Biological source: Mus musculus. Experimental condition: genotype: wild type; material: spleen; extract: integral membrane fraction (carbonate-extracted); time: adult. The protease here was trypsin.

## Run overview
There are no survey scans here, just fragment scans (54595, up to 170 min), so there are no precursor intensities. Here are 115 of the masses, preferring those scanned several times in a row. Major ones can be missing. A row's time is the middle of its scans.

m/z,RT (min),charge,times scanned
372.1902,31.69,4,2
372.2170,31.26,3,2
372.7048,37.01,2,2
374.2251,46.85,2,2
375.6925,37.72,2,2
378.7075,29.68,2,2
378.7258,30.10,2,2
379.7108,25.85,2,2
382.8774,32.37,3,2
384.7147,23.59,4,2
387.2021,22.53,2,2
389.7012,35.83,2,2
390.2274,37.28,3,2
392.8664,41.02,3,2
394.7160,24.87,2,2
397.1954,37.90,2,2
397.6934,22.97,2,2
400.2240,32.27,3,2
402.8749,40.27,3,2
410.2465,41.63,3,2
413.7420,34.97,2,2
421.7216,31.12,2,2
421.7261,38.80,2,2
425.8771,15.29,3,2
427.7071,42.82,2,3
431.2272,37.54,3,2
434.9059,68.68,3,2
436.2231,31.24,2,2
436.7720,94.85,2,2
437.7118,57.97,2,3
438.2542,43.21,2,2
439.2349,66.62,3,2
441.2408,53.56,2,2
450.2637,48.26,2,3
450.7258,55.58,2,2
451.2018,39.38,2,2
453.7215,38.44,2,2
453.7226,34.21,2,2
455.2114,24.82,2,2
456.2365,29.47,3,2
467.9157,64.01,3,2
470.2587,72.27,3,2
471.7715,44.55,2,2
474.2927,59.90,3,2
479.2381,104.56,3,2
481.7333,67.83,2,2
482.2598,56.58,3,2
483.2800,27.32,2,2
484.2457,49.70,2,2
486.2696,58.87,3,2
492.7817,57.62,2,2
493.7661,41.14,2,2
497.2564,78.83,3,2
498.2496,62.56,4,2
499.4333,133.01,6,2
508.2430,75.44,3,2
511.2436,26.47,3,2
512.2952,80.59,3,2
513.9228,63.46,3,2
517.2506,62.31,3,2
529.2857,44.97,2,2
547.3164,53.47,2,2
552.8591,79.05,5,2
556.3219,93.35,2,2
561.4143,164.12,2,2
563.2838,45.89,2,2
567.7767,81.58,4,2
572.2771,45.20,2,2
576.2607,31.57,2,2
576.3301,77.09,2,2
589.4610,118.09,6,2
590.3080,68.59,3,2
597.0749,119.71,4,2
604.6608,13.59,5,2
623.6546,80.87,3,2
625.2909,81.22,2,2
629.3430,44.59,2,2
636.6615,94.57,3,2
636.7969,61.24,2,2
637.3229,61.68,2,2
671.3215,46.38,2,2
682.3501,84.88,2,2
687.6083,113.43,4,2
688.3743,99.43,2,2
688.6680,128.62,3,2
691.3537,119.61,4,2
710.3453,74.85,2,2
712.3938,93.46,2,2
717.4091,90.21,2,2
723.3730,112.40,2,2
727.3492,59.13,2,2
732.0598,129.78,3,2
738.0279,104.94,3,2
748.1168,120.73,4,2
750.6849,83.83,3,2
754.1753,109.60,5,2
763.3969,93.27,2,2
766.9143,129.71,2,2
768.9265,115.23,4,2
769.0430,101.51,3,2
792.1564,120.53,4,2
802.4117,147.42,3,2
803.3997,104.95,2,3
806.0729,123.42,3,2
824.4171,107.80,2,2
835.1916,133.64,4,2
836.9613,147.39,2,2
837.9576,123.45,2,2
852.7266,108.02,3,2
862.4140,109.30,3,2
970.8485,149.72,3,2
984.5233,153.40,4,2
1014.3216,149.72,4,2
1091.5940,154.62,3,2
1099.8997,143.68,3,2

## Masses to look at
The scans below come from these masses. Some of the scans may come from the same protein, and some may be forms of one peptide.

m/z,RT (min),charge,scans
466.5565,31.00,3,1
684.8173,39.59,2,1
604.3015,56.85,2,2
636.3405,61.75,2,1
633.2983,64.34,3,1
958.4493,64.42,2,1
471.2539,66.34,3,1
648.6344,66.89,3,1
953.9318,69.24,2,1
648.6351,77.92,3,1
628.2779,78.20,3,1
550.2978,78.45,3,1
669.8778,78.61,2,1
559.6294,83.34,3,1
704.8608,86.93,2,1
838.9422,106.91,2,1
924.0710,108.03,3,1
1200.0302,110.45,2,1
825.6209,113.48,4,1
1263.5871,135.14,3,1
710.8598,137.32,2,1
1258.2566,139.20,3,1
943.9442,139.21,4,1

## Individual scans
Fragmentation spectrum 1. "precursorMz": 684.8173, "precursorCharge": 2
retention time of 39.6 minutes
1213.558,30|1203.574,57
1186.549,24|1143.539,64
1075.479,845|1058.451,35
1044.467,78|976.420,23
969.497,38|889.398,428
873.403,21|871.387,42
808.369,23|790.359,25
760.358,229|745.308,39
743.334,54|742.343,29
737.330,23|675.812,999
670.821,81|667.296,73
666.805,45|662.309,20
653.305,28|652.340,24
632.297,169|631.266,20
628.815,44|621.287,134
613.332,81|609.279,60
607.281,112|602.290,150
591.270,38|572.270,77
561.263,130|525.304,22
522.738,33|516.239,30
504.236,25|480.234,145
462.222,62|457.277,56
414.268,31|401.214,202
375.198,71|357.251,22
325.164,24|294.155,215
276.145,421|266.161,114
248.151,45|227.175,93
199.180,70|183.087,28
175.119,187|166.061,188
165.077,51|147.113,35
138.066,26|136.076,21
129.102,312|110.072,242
Identified fragments: 110.072 is immonium H | 138.066 is a1 | 166.061 is b1 | 175.119 is y1 | 266.161 is a2 | 276.145 is b2-H2O | 294.155 is b2 | 375.198 is y3 | 462.222 is b3-H2O | 480.234 is b3 | 504.236 is y4 | 561.263 is y5 | 591.270 is b4-H2O | 602.290 is y10++ | 609.279 is b4 | 632.297 is y6 | 675.812 is precursor-H2O++ | 737.330 is b5 | 742.343 is y7-H2O | 743.334 is y7-NH3 | 760.358 is y7 | 790.359 is b6-H2O | 808.369 is b6 | 871.387 is y8-H2O | 889.398 is y8 | 976.420 is b8-H2O | 1058.451 is y9-NH3 | 1075.479 is y9 | 1186.549 is y10-NH3 | 1203.574 is y10
Proposed sequence: (+27.99)-HKWEQAGEAER
Conf.: very likely
From: H-2 class I histocompatibility antigen, K-B alpha chain (H2-K1, P01901)

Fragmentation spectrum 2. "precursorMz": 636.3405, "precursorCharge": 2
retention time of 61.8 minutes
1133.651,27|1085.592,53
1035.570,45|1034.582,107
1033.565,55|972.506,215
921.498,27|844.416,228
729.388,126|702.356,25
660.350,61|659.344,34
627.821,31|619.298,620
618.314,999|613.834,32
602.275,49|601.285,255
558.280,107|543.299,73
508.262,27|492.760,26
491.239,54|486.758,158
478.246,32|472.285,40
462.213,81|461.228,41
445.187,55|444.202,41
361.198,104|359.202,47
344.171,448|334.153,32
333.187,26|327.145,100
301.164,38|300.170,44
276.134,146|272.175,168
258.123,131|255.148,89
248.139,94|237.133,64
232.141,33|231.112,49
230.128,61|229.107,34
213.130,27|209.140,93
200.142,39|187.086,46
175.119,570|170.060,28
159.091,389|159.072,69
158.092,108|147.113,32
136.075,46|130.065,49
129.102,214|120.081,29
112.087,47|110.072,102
Identified fragments: 112.087 is immonium R-NH3 | 158.092 is y1-NH3 | 159.091 is immonium W | 175.119 is y1 | 255.148 is y2-NH3 | 272.175 is y2 | 300.170 is b2 | 301.164 is y5++ | 359.202 is y3 | 472.285 is y4 | 478.246 is y8-NH3++ | 486.758 is y8++ | 543.299 is b4 | 627.821 is precursor-NH3++ | 729.388 is y6 | 844.416 is y7 | 972.506 is y8 | 1085.592 is y9
Proposed sequence: WLKDQELSPR
Conf.: near certain
From: NADH dehydrogenase [ubiquinone] 1 beta subcomplex subunit 6 (Ndufb6, Q3UIU2)

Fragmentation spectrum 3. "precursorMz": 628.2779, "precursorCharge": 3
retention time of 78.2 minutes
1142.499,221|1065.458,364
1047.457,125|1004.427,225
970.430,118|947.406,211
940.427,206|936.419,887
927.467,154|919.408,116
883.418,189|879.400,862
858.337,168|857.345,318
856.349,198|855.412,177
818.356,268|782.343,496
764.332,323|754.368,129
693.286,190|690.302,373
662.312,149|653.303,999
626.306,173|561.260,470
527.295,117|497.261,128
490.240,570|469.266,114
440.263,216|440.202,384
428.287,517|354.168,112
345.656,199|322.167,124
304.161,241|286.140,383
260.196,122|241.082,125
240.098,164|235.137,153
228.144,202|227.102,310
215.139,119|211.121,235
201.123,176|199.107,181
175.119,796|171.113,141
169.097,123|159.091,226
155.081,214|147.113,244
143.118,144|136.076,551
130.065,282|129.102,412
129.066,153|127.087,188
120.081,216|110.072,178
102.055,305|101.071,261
Identified fragments: 101.071 is immonium Q | 102.055 is immonium E | 127.087 is int. GP-CO | 136.076 is immonium Y | 155.081 is int. GP | 159.091 is immonium W | 175.119 is y1 | 199.107 is int. PE-CO | 211.121 is b2-NH3 | 227.102 is int. PE | 228.144 is b2 | 304.161 is y2 | 345.656 is b5++ | 440.202 is y6++ | 490.240 is y3 | 497.261 is b4-CH4SO | 561.260 is b4 | 626.306 is b5-CH4SO | 653.303 is y4 | 662.312 is a5 | 690.302 is b5 | 764.332 is y5-H2O | 782.343 is y5 | 818.356 is b6 | 879.400 is y6 | 919.408 is a7 | 936.419 is y7 | 940.427 is b8-CH4SO | 947.406 is b7 | 1004.427 is b8 | 1047.457 is y8-H2O | 1065.458 is y8
Proposed sequence: ARWM(+15.99)EQEGPEYWER
Conf.: toss-up
Lower-ranked matches: RAWM(+15.99)EQEGPEYWER - long shot; ARW(+15.99)MEQEGPEYWER - long shot
From: H-2 class I histocompatibility antigen, K-B alpha chain (H2-K1, P01901) (or a close relative), if the peptide is right

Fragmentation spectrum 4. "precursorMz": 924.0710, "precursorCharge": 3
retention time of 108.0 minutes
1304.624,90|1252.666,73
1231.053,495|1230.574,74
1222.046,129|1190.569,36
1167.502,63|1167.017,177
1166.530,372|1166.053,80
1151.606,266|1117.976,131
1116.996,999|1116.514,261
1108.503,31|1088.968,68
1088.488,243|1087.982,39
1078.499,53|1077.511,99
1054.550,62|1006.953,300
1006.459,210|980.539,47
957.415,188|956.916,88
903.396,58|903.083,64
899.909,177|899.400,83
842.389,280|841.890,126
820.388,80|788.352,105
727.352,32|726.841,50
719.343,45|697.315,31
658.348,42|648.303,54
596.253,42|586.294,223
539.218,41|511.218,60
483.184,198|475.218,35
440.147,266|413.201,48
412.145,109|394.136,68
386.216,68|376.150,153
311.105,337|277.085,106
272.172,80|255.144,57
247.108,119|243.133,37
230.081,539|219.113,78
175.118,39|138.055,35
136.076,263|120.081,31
Identified fragments: 120.081 is immonium F | 136.076 is immonium Y | 175.118 is y1 | 247.108 is b2-CH4SO | 255.144 is y2-NH3 | 272.172 is y2 | 311.105 is b2 | 376.150 is b3-CH4SO | 386.216 is y3 | 440.147 is b3 | 475.218 is b4-CH4SO | 511.218 is a4 | 539.218 is b4 | 586.294 is y5 | 726.841 is y12++ | 788.352 is y7 | 841.890 is y14++ | 899.400 is y15++ | 899.909 is y15++ M+1 | 903.396 is y8 | 956.916 is y16++ | 957.415 is y16++ M+1 | 1006.459 is y17++ | 1006.953 is y17++ M+1 | 1087.982 is y18++ | 1116.514 is y19++ | 1166.053 is y20++ | 1222.046 is y21-NH3++ | 1230.574 is y21++
Proposed sequence: YM(+15.99)EVGYVDDTEFVRFDSDAENPR
Conf.: near certain
From: H-2 class I histocompatibility antigen, K-B alpha chain (H2-K1, P01901)

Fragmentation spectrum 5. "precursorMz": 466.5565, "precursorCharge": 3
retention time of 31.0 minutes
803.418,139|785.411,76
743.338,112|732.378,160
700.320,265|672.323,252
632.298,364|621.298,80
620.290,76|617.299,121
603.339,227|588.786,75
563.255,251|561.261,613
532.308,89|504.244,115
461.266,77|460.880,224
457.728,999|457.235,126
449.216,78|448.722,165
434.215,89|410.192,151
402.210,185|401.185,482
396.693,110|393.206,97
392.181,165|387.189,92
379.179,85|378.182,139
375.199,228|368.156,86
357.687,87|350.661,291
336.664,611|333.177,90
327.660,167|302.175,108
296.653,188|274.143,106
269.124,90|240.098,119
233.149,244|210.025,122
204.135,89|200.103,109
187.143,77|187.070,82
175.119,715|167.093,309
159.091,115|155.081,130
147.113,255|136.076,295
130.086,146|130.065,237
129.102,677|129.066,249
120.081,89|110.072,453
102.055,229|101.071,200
Identified fragments: 101.071 is immonium Q | 102.055 is immonium E | 110.072 is immonium H | 159.091 is immonium W | 175.119 is y1 | 375.199 is y3 | 410.192 is b6-H2O++ | 460.880 is precursor-NH3+++ | 504.244 is y4 | 561.261 is y5 | 620.290 is b4-H2O | 632.298 is y6 | 743.338 is y7-NH3
Proposed sequence: HK(+57.02)WEQAGEAER
Conf.: long shot
Lower-ranked matches: H(+57.02)KWEQAGEAER - long shot; HKWE(+57.02)QAGEAER - long shot; (+57.02)-HKWEQAGEAER - long shot
The fragments leave the site open.
From: H-2 class I histocompatibility antigen, K-B alpha chain (H2-K1, P01901), if the peptide is right

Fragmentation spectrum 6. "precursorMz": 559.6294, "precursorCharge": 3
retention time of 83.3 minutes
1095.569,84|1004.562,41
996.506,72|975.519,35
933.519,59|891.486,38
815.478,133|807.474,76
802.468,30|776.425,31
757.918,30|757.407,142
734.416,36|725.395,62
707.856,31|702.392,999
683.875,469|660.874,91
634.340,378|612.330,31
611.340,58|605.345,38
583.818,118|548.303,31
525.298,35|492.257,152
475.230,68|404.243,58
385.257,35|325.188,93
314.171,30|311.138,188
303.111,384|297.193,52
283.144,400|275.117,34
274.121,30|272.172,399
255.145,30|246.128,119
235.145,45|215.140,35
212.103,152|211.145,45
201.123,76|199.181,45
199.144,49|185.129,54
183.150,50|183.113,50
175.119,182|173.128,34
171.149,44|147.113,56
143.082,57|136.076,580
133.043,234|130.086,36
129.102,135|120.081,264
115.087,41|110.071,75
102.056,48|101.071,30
Identified fragments: 102.056 is immonium E | 120.081 is immonium F | 136.076 is immonium Y | 173.128 is int. VT-CO | 175.119 is y1 | 183.113 is int. VT-H2O | 201.123 is int. VT | 255.145 is y2-NH3 | 272.172 is y2 | 283.144 is a2 | 311.138 is b2 | 325.188 is int. PGLG | 548.303 is y10++ | 583.818 is y11++ | 634.340 is y12++ | 683.875 is y13++ | 725.395 is y7 | 757.407 is y14++
Proposed sequence: YFVTAVS(+27.99)RPGLGEPR
Conf.: very likely
From: H-2 class I histocompatibility antigen, K-B alpha chain (H2-K1, P01901)

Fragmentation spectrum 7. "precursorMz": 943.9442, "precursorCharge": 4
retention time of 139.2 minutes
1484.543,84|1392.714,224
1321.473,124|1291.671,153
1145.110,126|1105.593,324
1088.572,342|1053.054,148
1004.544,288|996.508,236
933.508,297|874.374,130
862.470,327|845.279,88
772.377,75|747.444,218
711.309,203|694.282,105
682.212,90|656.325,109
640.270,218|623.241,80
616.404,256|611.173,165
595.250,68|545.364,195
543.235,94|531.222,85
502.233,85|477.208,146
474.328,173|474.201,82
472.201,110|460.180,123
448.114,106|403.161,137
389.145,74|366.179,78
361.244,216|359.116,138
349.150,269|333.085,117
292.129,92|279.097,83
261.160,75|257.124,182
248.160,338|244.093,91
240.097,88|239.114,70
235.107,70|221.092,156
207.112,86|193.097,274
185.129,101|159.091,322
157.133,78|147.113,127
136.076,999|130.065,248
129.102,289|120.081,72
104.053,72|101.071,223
Identified fragments: 101.071 is immonium Q | 104.053 is immonium M | 129.102 is y1-H2O | 136.076 is immonium Y | 147.113 is y1 | 157.133 is int. IA-CO | 159.091 is immonium W | 185.129 is int. IA | 193.097 is a2 | 207.112 is int. YA-CO | 221.092 is b2 | 235.107 is int. YA | 244.093 is int. NE | 248.160 is y2 | 257.124 is int. QQ | 279.097 is int. YD | 292.129 is int. YQ | 333.085 is int. DGC(+57.02) | 349.150 is b3 | 361.244 is y3 | 448.114 is int. DGC(+57.02)D | 460.180 is b4-NH3 | 472.201 is int. LNED | 474.328 is y4 | 477.208 is b4 | 545.364 is y5 | 616.404 is y6 | 623.241 is b5-NH3 | 640.270 is b5 | 694.282 is b6-NH3 | 711.309 is b6 | 747.444 is y7 | 862.470 is y8 | 874.374 is b7 | 933.508 is y9 | 996.508 is y18++ | 1004.544 is y10 | 1053.054 is y19++ | 1088.572 is y20++ | 1105.593 is y11 | 1145.110 is y21++ | 1291.671 is y12 | 1321.473 is b11 | 1392.714 is y13 | 1484.543 is b12
Proposed sequence: GYQQYAYDGC(+57.02)DYIALNEDLKTWTAADMAALITK
Conf.: near certain
From: H-2 class I histocompatibility antigen, K-B alpha chain (H2-K1, P01901)

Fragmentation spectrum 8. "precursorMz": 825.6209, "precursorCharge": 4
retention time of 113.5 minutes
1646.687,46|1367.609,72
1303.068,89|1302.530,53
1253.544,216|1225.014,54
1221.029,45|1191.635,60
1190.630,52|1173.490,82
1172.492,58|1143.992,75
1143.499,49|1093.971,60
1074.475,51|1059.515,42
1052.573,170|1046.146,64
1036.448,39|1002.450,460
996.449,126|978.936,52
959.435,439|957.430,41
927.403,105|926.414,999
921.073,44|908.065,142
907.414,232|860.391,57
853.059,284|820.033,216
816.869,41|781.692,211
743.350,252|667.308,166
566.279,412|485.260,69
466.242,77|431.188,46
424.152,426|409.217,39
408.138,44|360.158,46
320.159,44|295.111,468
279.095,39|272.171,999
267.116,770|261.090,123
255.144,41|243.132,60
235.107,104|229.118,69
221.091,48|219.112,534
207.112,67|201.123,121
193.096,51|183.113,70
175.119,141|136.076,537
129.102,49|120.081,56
Identified fragments: 120.081 is immonium F | 136.076 is immonium Y | 175.119 is y1 | 193.096 is int. GY-CO | 201.123 is int. EV-CO | 221.091 is int. GY | 229.118 is int. EV | 255.144 is y2-NH3 | 261.090 is int. ME | 267.116 is a2 | 272.171 is y2 | 295.111 is b2 | 320.159 is int. VGY | 360.158 is int. MEV | 409.217 is y6++ | 424.152 is b3 | 466.242 is y7++ | 566.279 is y9++ | 667.308 is y11++ | 743.350 is y18+++ | 781.692 is y19+++ | 820.033 is y20+++ | 853.059 is y21+++ | 907.414 is y22+++ | 926.414 is b15++ | 959.435 is y24+++ | 1002.450 is y25+++ | 1046.146 is y26+++ | 1221.029 is y20-NH3++ | 1302.530 is b11
Proposed sequence: YMEVGYVDDTEFVRFDSDAENPRYEPR
Conf.: near certain
From: H-2 class I histocompatibility antigen, K-B alpha chain (H2-K1, P01901)

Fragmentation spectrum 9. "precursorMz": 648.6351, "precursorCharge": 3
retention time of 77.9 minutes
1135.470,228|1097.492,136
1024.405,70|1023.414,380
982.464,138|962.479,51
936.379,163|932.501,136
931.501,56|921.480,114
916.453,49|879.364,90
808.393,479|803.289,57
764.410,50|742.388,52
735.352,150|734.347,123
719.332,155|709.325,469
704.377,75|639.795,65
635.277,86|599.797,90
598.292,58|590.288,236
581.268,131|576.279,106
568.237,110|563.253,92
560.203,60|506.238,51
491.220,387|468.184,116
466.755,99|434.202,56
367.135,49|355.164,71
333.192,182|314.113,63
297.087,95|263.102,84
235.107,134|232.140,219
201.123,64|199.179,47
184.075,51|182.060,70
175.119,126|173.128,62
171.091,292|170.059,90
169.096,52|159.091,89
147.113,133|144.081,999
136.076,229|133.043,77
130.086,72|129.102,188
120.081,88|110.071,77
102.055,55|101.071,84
Identified fragments: 101.071 is immonium Q | 102.055 is immonium E | 110.071 is immonium H | 133.043 is immonium C(cam) | 175.119 is y1 | 232.140 is y2 | 355.164 is b7++ | 367.135 is b4 | 434.202 is y4 | 468.184 is b5 | 491.220 is y5 | 563.253 is b6-H2O | 581.268 is b6 | 590.288 is y6 | 709.325 is b7 | 719.332 is y7 | 808.393 is b8 | 879.364 is y8 | 921.480 is b9 | 936.379 is y9 | 1023.414 is y10
Proposed sequence: (+27.99)-GGSHTIQVISGC(+57.02)EVGSDGR
Conf.: likely
Lower-ranked matches: GGS(+27.99)HTIQVISGC(+57.02)EVGSDGR - long shot
The fragments leave the site open.
From: H-2 class I histocompatibility antigen, K-B alpha chain (H2-K1, P01901)

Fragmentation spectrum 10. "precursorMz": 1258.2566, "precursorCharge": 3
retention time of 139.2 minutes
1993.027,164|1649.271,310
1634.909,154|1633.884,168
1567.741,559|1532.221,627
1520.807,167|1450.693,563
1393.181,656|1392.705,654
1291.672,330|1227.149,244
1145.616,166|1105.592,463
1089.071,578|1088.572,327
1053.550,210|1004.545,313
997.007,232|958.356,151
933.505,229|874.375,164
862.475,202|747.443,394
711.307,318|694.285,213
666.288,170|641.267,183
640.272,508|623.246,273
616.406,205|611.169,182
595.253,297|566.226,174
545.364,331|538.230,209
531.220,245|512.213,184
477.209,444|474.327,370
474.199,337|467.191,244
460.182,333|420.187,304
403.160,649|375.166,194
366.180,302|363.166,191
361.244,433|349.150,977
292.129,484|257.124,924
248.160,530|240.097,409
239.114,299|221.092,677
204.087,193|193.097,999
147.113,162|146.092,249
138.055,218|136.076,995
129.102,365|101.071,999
Same neutral mass as scan 7, in a different charge state and at about the same time. Recurring here: scan 7's y7, y8, y9, y10, y11, y12, y13 and y20++.
Identified fragments: 101.071 is immonium Q | 129.102 is y1-H2O | 136.076 is immonium Y | 147.113 is y1 | 193.097 is a2 | 221.092 is b2 | 248.160 is y2 | 257.124 is int. QQ | 292.129 is int. YQ | 349.150 is b3 | 361.244 is y3 | 363.166 is int. QYA | 420.187 is int. YQQ | 460.182 is b4-NH3 | 474.327 is y4 | 477.209 is b4 | 545.364 is y5 | 616.406 is y6 | 623.246 is b5-NH3 | 640.272 is b5 | 694.285 is b6-NH3 | 711.307 is b6 | 747.443 is y7 | 862.475 is y8 | 874.375 is b7 | 933.505 is y9 | 1004.545 is y10 | 1088.572 is y20++ | 1089.071 is y20++ M+1 | 1105.592 is y11 | 1291.672 is y12 | 1392.705 is y13 | 1520.807 is y14 | 1633.884 is y15
Proposed sequence: GYQQYAYDGC(+57.02)DYIALNEDLKTWTAADMAALITK
Conf.: near certain
From: H-2 class I histocompatibility antigen, K-B alpha chain (H2-K1, P01901)

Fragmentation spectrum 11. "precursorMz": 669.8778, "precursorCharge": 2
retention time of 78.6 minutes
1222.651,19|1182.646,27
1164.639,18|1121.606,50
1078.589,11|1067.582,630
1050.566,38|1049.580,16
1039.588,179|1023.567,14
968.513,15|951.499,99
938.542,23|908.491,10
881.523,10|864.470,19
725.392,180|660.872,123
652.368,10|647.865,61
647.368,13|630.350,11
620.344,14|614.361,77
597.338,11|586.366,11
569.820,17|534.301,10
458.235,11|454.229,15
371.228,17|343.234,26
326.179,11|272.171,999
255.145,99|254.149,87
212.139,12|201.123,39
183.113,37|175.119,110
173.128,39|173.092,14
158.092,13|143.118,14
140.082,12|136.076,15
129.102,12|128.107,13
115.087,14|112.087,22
Relative to scan 6, this peptide measures about 338.13 Da lighter. The peaks in common include scan 6's y1, y2 and y7.
Identified fragments: 112.087 is immonium R-NH3 | 158.092 is y1-NH3 | 173.092 is int. TA | 173.128 is a2 | 175.119 is y1 | 183.113 is b2-H2O | 201.123 is b2 | 254.149 is b3-H2O | 255.145 is y2-NH3 | 272.171 is y2 | 343.234 is a4 | 371.228 is b4 | 454.229 is int. PGLGE | 458.235 is y4 | 534.301 is b11++ | 569.820 is y11++ | 586.366 is a6 | 597.338 is b6-NH3 | 614.361 is b6 | 620.344 is y12++ | 660.872 is precursor-H2O++ | 725.392 is y7 | 864.470 is y8-NH3 | 881.523 is b9 | 938.542 is b10 | 951.499 is y9-NH3 | 1039.588 is a11 | 1049.580 is b11-H2O | 1050.566 is b11-NH3 | 1067.582 is b11 | 1121.606 is y11-NH3 | 1164.639 is b12 | 1222.651 is y12-NH3
Proposed sequence: VTAVSRPGLGEPR
Conf.: near certain
From: H-2 class I histocompatibility antigen, K-B alpha chain (H2-K1, P01901)

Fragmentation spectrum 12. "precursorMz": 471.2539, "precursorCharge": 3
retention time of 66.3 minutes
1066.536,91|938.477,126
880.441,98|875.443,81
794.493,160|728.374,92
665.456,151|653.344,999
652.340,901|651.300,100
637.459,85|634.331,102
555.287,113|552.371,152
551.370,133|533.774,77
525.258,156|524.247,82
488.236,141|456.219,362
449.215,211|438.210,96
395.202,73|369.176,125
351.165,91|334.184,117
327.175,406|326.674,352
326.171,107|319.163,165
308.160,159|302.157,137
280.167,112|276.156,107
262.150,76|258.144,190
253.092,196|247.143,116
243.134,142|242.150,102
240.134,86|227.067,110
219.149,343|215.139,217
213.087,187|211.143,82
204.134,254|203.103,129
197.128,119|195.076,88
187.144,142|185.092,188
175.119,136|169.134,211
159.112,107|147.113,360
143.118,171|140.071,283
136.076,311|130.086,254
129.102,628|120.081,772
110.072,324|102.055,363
Identified fragments: 102.055 is immonium E | 120.081 is immonium F | 129.102 is y1-H2O | 130.086 is y1-NH3 | 136.076 is immonium Y | 147.113 is y1 | 219.149 is a2 | 247.143 is b2 | 258.144 is y2-H2O | 276.156 is y2 | 488.236 is y4 | 525.258 is y9-NH3++ | 533.774 is y9++ | 651.300 is y5 | 880.441 is y7 | 1066.536 is y9
Proposed sequence: VFVSVTKYPDEK
Conf.: near certain
From: Ceramide synthase 5 (Cers5, Q9D6K9)
Another precursor seems to contribute: ETLEDGLPVHDGK (3+, m/z 470.57): 204.134 is y2 | 319.163 is y3 | 456.219 is y4 | 555.287 is y5 | 652.340 is y6

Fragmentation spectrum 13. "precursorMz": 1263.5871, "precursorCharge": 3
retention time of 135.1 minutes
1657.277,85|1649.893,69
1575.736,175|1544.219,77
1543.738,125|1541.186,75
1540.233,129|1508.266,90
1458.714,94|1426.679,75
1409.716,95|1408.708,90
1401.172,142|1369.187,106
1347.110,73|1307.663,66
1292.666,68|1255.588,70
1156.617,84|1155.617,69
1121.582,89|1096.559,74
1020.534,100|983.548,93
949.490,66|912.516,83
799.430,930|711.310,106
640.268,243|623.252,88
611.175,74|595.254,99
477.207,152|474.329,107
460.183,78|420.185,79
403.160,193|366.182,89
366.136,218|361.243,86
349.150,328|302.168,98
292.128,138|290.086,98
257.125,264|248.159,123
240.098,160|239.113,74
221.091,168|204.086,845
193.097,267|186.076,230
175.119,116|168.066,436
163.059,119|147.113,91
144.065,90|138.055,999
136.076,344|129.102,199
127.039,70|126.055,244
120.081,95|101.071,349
Against scan 10, this peptide measures about 15.99 Da heavier. The peaks in common include scan 10's b3, b4, b5, b6, y1, y2, y3 and y4. Moved by the same mass: scan 10's y9 to 949.490, y10 to 1020.534, y11 to 1121.582, y12 to 1307.663, y13 to 1408.708.
Identified fragments: 101.071 is immonium Q | 129.102 is y1-H2O | 136.076 is immonium Y | 147.113 is y1 | 193.097 is a2 | 221.091 is b2 | 248.159 is y2 | 349.150 is b3 | 361.243 is y3 | 420.185 is int. YQQ | 460.183 is b4-NH3 | 474.329 is y4 | 477.207 is b4 | 640.268 is b5 | 711.310 is b6 | 949.490 is y9 | 1020.534 is y10 | 1096.559 is y20++ | 1121.582 is y11 | 1307.663 is y12 | 1408.708 is y13 | 1409.716 is y13 M+1 | 1649.893 is y15
Proposed sequence: GYQQYAYDGC(+57.02)DYIALNEDLKTWTAADM(+15.99)AALITK
Conf.: near certain
From: H-2 class I histocompatibility antigen, K-B alpha chain (H2-K1, P01901)

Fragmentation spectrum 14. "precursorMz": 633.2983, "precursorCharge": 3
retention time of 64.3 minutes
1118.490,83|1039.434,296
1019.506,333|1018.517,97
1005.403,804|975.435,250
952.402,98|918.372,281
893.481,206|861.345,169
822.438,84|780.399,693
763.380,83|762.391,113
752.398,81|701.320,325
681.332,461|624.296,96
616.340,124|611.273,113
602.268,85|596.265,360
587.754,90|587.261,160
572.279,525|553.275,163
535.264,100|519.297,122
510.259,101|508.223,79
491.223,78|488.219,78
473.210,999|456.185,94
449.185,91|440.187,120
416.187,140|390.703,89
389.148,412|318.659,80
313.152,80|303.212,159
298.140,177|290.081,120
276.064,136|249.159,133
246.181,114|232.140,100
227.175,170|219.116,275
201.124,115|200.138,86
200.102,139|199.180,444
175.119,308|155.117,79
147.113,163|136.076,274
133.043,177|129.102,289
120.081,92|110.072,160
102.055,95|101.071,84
Identified fragments: no ion series assigned
Proposed sequence: unknown

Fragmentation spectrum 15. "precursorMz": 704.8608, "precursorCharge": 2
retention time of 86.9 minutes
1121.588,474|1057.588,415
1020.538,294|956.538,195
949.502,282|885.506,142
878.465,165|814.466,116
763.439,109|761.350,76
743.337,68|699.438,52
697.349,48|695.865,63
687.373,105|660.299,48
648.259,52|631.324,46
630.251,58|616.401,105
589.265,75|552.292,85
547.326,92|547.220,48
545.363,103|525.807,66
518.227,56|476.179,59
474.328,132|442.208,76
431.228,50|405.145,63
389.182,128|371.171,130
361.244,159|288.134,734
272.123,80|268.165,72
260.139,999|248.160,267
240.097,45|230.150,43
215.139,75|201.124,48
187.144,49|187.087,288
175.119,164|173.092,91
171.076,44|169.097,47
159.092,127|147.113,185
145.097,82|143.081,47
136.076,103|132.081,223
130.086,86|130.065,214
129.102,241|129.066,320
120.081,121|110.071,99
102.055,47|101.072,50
Relative to scan 13, the neutral mass is about 2380.03 Da lighter. The peaks in common include that scan's y1, y2, y3, y4, y9, y10 and y11.
Identified fragments: 129.102 is y1-H2O | 130.086 is y1-NH3 | 143.081 is int. AA | 145.097 is int. TA-CO | 147.113 is y1 | 159.092 is immonium W | 173.092 is int. TA | 187.144 is int. IT-CO | 215.139 is int. IT | 230.150 is y2-H2O | 248.160 is y2 | 260.139 is a2 | 288.134 is b2 | 361.244 is y3 | 371.171 is b3-H2O | 389.182 is b3 | 405.145 is int. AADM(+15.99) | 442.208 is b4-H2O | 474.328 is y4 | 545.363 is y5 | 552.292 is y11-H2O++ | 616.401 is y6 | 699.438 is y7-CH4SO | 763.439 is y7 | 814.466 is y8-CH4SO | 878.465 is y8 | 885.506 is y9-CH4SO | 949.502 is y9 | 956.538 is y10-CH4SO | 1020.538 is y10 | 1057.588 is y11-CH4SO | 1121.588 is y11
Proposed sequence: TWTAADM(+15.99)AALITK
Conf.: near certain
From: H-2 class I histocompatibility antigen, K-B alpha chain (H2-K1, P01901) (or a close relative)

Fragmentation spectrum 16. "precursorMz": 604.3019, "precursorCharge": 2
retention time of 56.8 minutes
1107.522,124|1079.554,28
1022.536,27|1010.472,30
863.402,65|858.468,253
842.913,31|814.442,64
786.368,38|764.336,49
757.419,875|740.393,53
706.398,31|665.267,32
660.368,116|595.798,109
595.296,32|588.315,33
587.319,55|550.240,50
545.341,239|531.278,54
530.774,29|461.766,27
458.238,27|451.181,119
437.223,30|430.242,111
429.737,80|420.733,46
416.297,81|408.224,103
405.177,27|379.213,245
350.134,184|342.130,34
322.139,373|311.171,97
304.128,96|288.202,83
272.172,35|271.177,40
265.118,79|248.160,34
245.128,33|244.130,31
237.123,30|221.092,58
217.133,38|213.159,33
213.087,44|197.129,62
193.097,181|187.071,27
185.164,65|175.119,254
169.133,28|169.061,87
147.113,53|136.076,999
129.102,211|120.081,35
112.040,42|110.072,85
Identified fragments: 136.076 is immonium Y | 169.061 is b2-H2O | 175.119 is y1 | 187.071 is b2 | 193.097 is int. GY-CO | 213.087 is int. PD | 221.092 is int. GY | 237.123 is int. YT-CO | 265.118 is int. YT | 271.177 is y2-NH3 | 288.202 is y2 | 322.139 is a3 | 342.130 is int. PDE | 350.134 is b3 | 379.213 is y6++ | 416.297 is y3 | 420.733 is y7-H2O++ | 429.737 is y7++ | 451.181 is b4 | 530.774 is y9-H2O++ | 545.341 is y4 | 595.296 is precursor-H2O++ | 660.368 is y5 | 740.393 is y6-NH3 | 757.419 is y6 | 858.468 is y7
Proposed sequence: (+42.01)-SGYTPDEKLR
Conf.: near certain
From: NADH dehydrogenase [ubiquinone] 1 beta subcomplex subunit 6 (Ndufb6, Q3UIU2)

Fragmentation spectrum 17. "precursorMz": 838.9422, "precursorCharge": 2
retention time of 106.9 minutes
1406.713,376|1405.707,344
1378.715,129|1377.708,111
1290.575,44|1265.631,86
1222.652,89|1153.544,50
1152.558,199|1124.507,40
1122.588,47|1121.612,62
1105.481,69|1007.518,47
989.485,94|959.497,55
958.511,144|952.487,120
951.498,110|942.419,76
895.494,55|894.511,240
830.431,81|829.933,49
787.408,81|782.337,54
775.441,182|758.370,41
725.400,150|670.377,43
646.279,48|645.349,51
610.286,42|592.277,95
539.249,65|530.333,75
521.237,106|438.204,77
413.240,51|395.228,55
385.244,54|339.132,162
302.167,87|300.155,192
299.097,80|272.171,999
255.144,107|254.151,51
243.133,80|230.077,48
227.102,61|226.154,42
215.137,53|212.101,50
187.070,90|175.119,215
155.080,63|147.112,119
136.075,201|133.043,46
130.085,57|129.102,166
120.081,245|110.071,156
The same neutral mass as scan 6, in a different charge state, but 24 min later. A modification may sit on another residue here, which would move the fragments between the two sites. Recurring here: that scan's y1, y2 and y7.
Identified fragments: 120.081 is immonium F | 136.075 is immonium Y | 155.080 is int. PG | 175.119 is y1 | 187.070 is int. GE | 227.102 is int. EP | 255.144 is y2-NH3 | 272.171 is y2 | 300.155 is int. LGE | 339.132 is b2 | 438.204 is b3 | 521.237 is b4-H2O | 539.249 is b4 | 592.277 is b5-H2O | 610.286 is b5 | 725.400 is y7 | 829.933 is precursor-H2O++ | 830.431 is precursor-NH3++ | 951.498 is y9-NH3 | 952.487 is b8 | 1121.612 is y11-NH3 | 1222.652 is y12-NH3 | 1377.708 is a13 | 1378.715 is a13 M+1 | 1405.707 is b13 | 1406.713 is b13 M+1
Proposed sequence: (+27.99)-YFVTAVSRPGLGEPR
Conf.: very likely
From: H-2 class I histocompatibility antigen, K-B alpha chain (H2-K1, P01901)

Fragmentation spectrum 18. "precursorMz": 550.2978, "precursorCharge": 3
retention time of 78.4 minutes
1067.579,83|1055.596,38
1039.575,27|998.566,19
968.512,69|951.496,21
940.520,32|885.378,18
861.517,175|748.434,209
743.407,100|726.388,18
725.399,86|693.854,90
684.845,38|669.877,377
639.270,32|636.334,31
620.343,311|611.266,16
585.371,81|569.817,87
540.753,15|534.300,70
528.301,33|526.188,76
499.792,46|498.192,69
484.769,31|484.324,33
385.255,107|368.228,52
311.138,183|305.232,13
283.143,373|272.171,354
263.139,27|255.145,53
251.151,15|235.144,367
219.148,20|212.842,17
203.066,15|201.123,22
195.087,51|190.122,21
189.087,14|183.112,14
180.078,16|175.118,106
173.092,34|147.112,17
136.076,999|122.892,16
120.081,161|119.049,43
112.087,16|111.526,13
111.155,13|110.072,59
Against scan 6, the neutral mass is about 27.99 Da lighter. Shared peaks include scan 6's b2, y1, y2 and y7. Shifted by that mass, divided by the ion's charge: that scan's y10++ to 534.300, y11++ to 569.817, y12++ to 620.343, y13++ to 669.877, y14++ to 743.407.
Identified fragments: 112.087 is immonium R-NH3 | 120.081 is immonium F | 136.076 is immonium Y | 173.092 is int. TA | 175.118 is y1 | 183.112 is int. VT-H2O | 201.123 is int. VT | 255.145 is y2-NH3 | 272.171 is y2 | 283.143 is a2 | 311.138 is b2 | 484.769 is y9++ | 534.300 is y10++ | 569.817 is y11++ | 620.343 is y12++ | 669.877 is y13++ | 725.399 is y7 | 743.407 is y14++ | 951.496 is y9-NH3 | 968.512 is y9 | 1067.579 is y10
Proposed sequence: YFVTAVSRPGLGEPR
Conf.: near certain
From: H-2 class I histocompatibility antigen, K-B alpha chain (H2-K1, P01901)
Another precursor seems to contribute: YVDSEGHLYTVPIR (3+, m/z 550.28): 263.139 is b2 | 385.255 is y3 | 484.324 is y4 | 585.371 is y5 | 748.434 is y6 | 861.517 is y7 | 1055.596 is y9

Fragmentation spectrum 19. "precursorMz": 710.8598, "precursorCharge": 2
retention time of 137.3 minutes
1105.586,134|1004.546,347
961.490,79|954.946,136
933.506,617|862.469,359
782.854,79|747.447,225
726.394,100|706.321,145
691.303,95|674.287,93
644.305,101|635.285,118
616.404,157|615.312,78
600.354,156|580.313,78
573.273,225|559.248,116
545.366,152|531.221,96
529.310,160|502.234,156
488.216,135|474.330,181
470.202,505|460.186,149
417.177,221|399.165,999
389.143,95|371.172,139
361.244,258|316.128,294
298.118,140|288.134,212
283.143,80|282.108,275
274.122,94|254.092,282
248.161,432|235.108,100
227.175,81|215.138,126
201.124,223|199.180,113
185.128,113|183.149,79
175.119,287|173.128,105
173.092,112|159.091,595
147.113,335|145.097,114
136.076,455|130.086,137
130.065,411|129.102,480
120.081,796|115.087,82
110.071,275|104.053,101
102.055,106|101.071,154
Against scan 15, the neutral mass is about 12.00 Da heavier. Shared peaks include scan 15's y1, y2, y3, y4, y5 and y6.
Identified fragments: 102.055 is a1 | 104.053 is immonium M | 129.102 is y1-H2O | 130.086 is y1-NH3 | 145.097 is int. TA-CO | 147.113 is y1 | 159.091 is immonium W | 173.092 is int. TA | 185.128 is int. AL | 199.180 is int. LI-CO | 215.138 is int. IT | 227.175 is int. LI | 248.161 is y2 | 274.122 is int. MAA | 288.134 is a2 | 298.118 is b2-H2O | 316.128 is b2 | 361.244 is y3 | 399.165 is b3-H2O | 417.177 is b3 | 470.202 is b4-H2O | 474.330 is y4 | 488.216 is b4 | 545.366 is y5 | 559.248 is b5 | 616.404 is y6 | 674.287 is b6 | 747.447 is y7 | 862.469 is y8 | 933.506 is y9 | 1004.546 is y10 | 1105.586 is y11
Proposed sequence: (+27.99)-TWTAADMAALITK
Conf.: very likely
From: H-2 class I histocompatibility antigen, K-B alpha chain (H2-K1, P01901) (or a close relative)

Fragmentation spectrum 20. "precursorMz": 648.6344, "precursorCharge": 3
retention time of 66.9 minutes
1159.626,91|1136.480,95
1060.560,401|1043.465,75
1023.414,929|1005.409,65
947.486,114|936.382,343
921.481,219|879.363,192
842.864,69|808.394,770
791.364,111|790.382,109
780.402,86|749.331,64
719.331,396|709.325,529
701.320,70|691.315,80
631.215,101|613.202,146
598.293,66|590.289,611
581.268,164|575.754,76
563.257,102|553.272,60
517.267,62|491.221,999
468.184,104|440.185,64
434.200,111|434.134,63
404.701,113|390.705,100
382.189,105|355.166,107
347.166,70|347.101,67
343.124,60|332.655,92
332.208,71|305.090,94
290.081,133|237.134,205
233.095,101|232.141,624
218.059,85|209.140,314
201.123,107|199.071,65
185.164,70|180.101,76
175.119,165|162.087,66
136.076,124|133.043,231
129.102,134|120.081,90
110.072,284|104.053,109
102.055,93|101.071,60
Identified fragments: 101.071 is immonium Q | 102.055 is immonium E | 110.072 is immonium H | 133.043 is immonium C(cam) | 175.119 is y1 | 201.123 is int. IS | 218.059 is int. GC(+57.02) | 232.141 is y2 | 290.081 is int. C(+57.02)E | 305.090 is int. SGC(+57.02) | 347.101 is int. GC(+57.02)E | 347.166 is y3 | 355.166 is b7++ | 404.701 is b8++ | 434.134 is int. SGC(+57.02)E | 434.200 is y4 | 440.185 is y8++ | 468.184 is b5 | 491.221 is y5 | 553.272 is a6 | 563.257 is b6-H2O | 581.268 is b6 | 590.289 is y6 | 691.315 is b7-H2O | 701.320 is y7-H2O | 709.325 is b7 | 719.331 is y7 | 780.402 is a8 | 790.382 is b8-H2O | 791.364 is b8-NH3 | 808.394 is b8 | 879.363 is y8 | 921.481 is b9 | 936.382 is y9 | 1005.409 is y10-H2O | 1023.414 is y10
Proposed sequence: (+27.99)-GGSHTIQVISGC(+57.02)EVGSDGR
Conf.: toss-up
Lower-ranked matches: GGS(+27.99)HTIQVISGC(+57.02)EVGSDGR - long shot; GGSHT(+27.99)IQVISGC(+57.02)EVGSDGR - long shot
The fragments leave the site open.
From: H-2 class I histocompatibility antigen, K-B alpha chain (H2-K1, P01901)

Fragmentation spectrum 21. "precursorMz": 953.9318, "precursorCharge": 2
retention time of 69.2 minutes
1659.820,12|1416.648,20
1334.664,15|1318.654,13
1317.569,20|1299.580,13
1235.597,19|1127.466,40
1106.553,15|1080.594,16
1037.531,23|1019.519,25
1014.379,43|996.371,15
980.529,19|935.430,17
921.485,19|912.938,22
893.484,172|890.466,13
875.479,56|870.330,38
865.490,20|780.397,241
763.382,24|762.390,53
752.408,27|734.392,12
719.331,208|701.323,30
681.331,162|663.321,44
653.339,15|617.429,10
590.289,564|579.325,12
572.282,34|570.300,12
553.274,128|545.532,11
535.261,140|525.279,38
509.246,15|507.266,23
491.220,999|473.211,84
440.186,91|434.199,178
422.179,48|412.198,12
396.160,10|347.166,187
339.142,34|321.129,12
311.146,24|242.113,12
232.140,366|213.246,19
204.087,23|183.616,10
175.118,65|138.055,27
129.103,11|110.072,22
Identified fragments: 110.072 is immonium H | 175.118 is y1 | 232.140 is y2 | 311.146 is a4 | 321.129 is b4-H2O | 339.142 is b4 | 347.166 is y3 | 422.179 is b5-H2O | 434.199 is y4 | 440.186 is b5 | 473.211 is y5-H2O | 491.220 is y5 | 525.279 is a6 | 535.261 is b6-H2O | 553.274 is b6 | 572.282 is y6-H2O | 590.289 is y6 | 653.339 is a7 | 663.321 is b7-H2O | 681.331 is b7 | 701.323 is y7-H2O | 719.331 is y7 | 752.408 is a8 | 762.390 is b8-H2O | 763.382 is b8-NH3 | 780.397 is b8 | 865.490 is a9 | 870.330 is y8 | 875.479 is b9-H2O | 893.484 is b9 | 996.371 is y10-H2O | 1014.379 is y10 | 1019.519 is b11-H2O | 1037.531 is b11 | 1127.466 is y11 | 1317.569 is b13 | 1416.648 is b14
Proposed sequence: GGSHTIQVISGC(+47.98)EVGSDGR
Conf.: very likely
From: H-2 class I histocompatibility antigen, K-B alpha chain (H2-K1, P01901)

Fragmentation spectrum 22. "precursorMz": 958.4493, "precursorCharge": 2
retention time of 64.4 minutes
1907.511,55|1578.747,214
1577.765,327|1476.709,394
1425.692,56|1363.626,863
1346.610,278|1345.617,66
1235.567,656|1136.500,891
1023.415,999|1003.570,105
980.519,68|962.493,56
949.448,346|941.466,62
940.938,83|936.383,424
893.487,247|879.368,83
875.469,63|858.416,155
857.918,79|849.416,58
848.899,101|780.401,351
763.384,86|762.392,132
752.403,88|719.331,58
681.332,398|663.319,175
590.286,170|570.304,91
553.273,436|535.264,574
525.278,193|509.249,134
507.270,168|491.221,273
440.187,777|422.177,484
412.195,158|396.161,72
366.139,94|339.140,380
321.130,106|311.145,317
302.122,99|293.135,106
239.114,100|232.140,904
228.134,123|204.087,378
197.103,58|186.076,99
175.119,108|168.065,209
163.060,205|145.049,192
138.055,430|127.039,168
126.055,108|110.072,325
Against scan 21, the neutral mass is about 9.04 Da heavier. The peaks in common include that scan's b7, b8, b9, y1, y2, y5, y6 and y7. Moved by the same mass: that scan's b14 to 1425.692, y8 to 879.368, y10 to 1023.415, y11 to 1136.500.
Identified fragments: 110.072 is immonium H | 175.119 is y1 | 228.134 is int. QV | 232.140 is y2 | 239.114 is int. HT | 311.145 is a4 | 321.130 is b4-H2O | 339.140 is b4 | 412.195 is a5 | 422.177 is b5-H2O | 440.187 is b5 | 491.221 is y5 | 525.278 is a6 | 535.264 is b6-H2O | 553.273 is b6 | 590.286 is y6 | 663.319 is b7-H2O | 681.332 is b7 | 719.331 is y7 | 752.403 is a8 | 762.392 is b8-H2O | 780.401 is b8 | 848.899 is y16-H2O++ | 857.918 is y16++ | 858.416 is y16++ M+1 | 875.469 is b9-H2O | 879.368 is y8 | 893.487 is b9 | 936.383 is y9 | 949.448 is precursor-H2O++ | 980.519 is b10 | 1023.415 is y10 | 1136.500 is y11 | 1235.567 is y12 | 1345.617 is y13-H2O | 1346.610 is y13-NH3 | 1363.626 is y13 | 1425.692 is b14 | 1476.709 is y14 | 1577.765 is y15
Proposed sequence: GGSHTIQVISGC(+57.02)EVGSDGR
Conf.: near certain
From: H-2 class I histocompatibility antigen, K-B alpha chain (H2-K1, P01901)

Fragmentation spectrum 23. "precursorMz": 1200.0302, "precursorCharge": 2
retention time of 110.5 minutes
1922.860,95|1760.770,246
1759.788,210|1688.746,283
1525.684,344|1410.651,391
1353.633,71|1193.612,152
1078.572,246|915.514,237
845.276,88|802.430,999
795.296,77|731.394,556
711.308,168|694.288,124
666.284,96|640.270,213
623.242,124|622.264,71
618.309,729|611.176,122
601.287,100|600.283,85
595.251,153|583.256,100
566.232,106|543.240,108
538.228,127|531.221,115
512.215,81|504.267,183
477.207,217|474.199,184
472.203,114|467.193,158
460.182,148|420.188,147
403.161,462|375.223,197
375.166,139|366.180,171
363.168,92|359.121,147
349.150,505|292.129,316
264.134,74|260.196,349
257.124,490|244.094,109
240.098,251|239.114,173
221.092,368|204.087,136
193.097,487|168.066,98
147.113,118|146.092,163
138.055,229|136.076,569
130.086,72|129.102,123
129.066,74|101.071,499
Against scan 7, the neutral mass is about 1373.70 Da lighter. Shared peaks include that scan's b2, b3, b4, b5, b6 and y1.
Identified fragments: 101.071 is immonium Q | 129.102 is y1-H2O | 130.086 is y1-NH3 | 136.076 is immonium Y | 147.113 is y1 | 193.097 is a2 | 221.092 is b2 | 244.094 is int. NE | 257.124 is int. QQ | 260.196 is y2 | 264.134 is int. YQ-CO | 292.129 is int. YQ | 349.150 is b3 | 359.121 is int. NED | 363.168 is int. QYA | 375.223 is y3 | 420.188 is int. YQQ | 460.182 is b4-NH3 | 472.203 is int. LNED | 477.207 is b4 | 504.267 is y4 | 601.287 is y5-NH3 | 618.309 is y5 | 622.264 is b5-H2O | 623.242 is b5-NH3 | 640.270 is b5 | 694.288 is b6-NH3 | 711.308 is b6 | 731.394 is y6 | 802.430 is y7 | 915.514 is y8 | 1078.572 is y9 | 1193.612 is y10 | 1353.633 is y11 | 1410.651 is y12 | 1525.684 is y13 | 1688.746 is y14 | 1759.788 is y15 | 1922.860 is y16
Proposed sequence: GYQQYAYDGC(+57.02)DYIALNEDLK
Conf.: near certain
From: H-2 class I histocompatibility antigen, K-B alpha chain (H2-K1, P01901)

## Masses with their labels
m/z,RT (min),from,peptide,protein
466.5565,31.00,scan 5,HK(+57.02)WEQAGEAER (only a guess),"H2-K1, if the peptide is right"
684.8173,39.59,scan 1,(+27.99)-HKWEQAGEAER,H2-K1
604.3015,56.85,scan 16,(+42.01)-SGYTPDEKLR,Ndufb6
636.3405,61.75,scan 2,WLKDQELSPR,Ndufb6
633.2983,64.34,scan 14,unknown,-
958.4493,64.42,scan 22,GGSHTIQVISGC(+57.02)EVGSDGR,H2-K1
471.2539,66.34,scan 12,VFVSVTKYPDEK,Cers5
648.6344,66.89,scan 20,(+27.99)-GGSHTIQVISGC(+57.02)EVGSDGR (site uncertain),H2-K1
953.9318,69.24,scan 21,GGSHTIQVISGC(+47.98)EVGSDGR,H2-K1
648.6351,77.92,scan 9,(+27.99)-GGSHTIQVISGC(+57.02)EVGSDGR (site uncertain),H2-K1
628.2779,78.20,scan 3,ARWM(+15.99)EQEGPEYWER (only a guess),"H2-K1 (or a close relative), if the peptide is right"
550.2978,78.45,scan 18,YFVTAVSRPGLGEPR,H2-K1
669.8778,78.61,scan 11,VTAVSRPGLGEPR,H2-K1
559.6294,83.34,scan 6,YFVTAVS(+27.99)RPGLGEPR,H2-K1
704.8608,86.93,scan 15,TWTAADM(+15.99)AALITK,H2-K1 (or a close relative)
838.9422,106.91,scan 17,(+27.99)-YFVTAVSRPGLGEPR,H2-K1
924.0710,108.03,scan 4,YM(+15.99)EVGYVDDTEFVRFDSDAENPR,H2-K1
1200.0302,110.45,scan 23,GYQQYAYDGC(+57.02)DYIALNEDLK,H2-K1
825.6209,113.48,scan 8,YMEVGYVDDTEFVRFDSDAENPRYEPR,H2-K1
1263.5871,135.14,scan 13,GYQQYAYDGC(+57.02)DYIALNEDLKTWTAADM(+15.99)AALITK,H2-K1
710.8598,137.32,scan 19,(+27.99)-TWTAADMAALITK,H2-K1 (or a close relative)
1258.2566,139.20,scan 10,GYQQYAYDGC(+57.02)DYIALNEDLKTWTAADMAALITK,H2-K1
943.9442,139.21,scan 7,GYQQYAYDGC(+57.02)DYIALNEDLKTWTAADMAALITK,H2-K1

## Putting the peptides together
- Scans 1, 4, 6, 7, 8, 9, 10, 11, 13, 15, 17, 18, 19, 20, 21, 22 and 23: 9 peptides of H-2 class I histocompatibility antigen, K-B alpha chain (H2-K1, P01901). These scans cover residues 28-69, 111-129 and 133-176 of its 369 residues. 1 of the peptides could also come from a close relative. Scans 3 and 5 may belong here too.
- Scans 2 and 16: 2 peptides of NADH dehydrogenase [ubiquinone] 1 beta subcomplex subunit 6 (Ndufb6, Q3UIU2). These scans cover residues 2-11 and 22-31 of its 128 residues.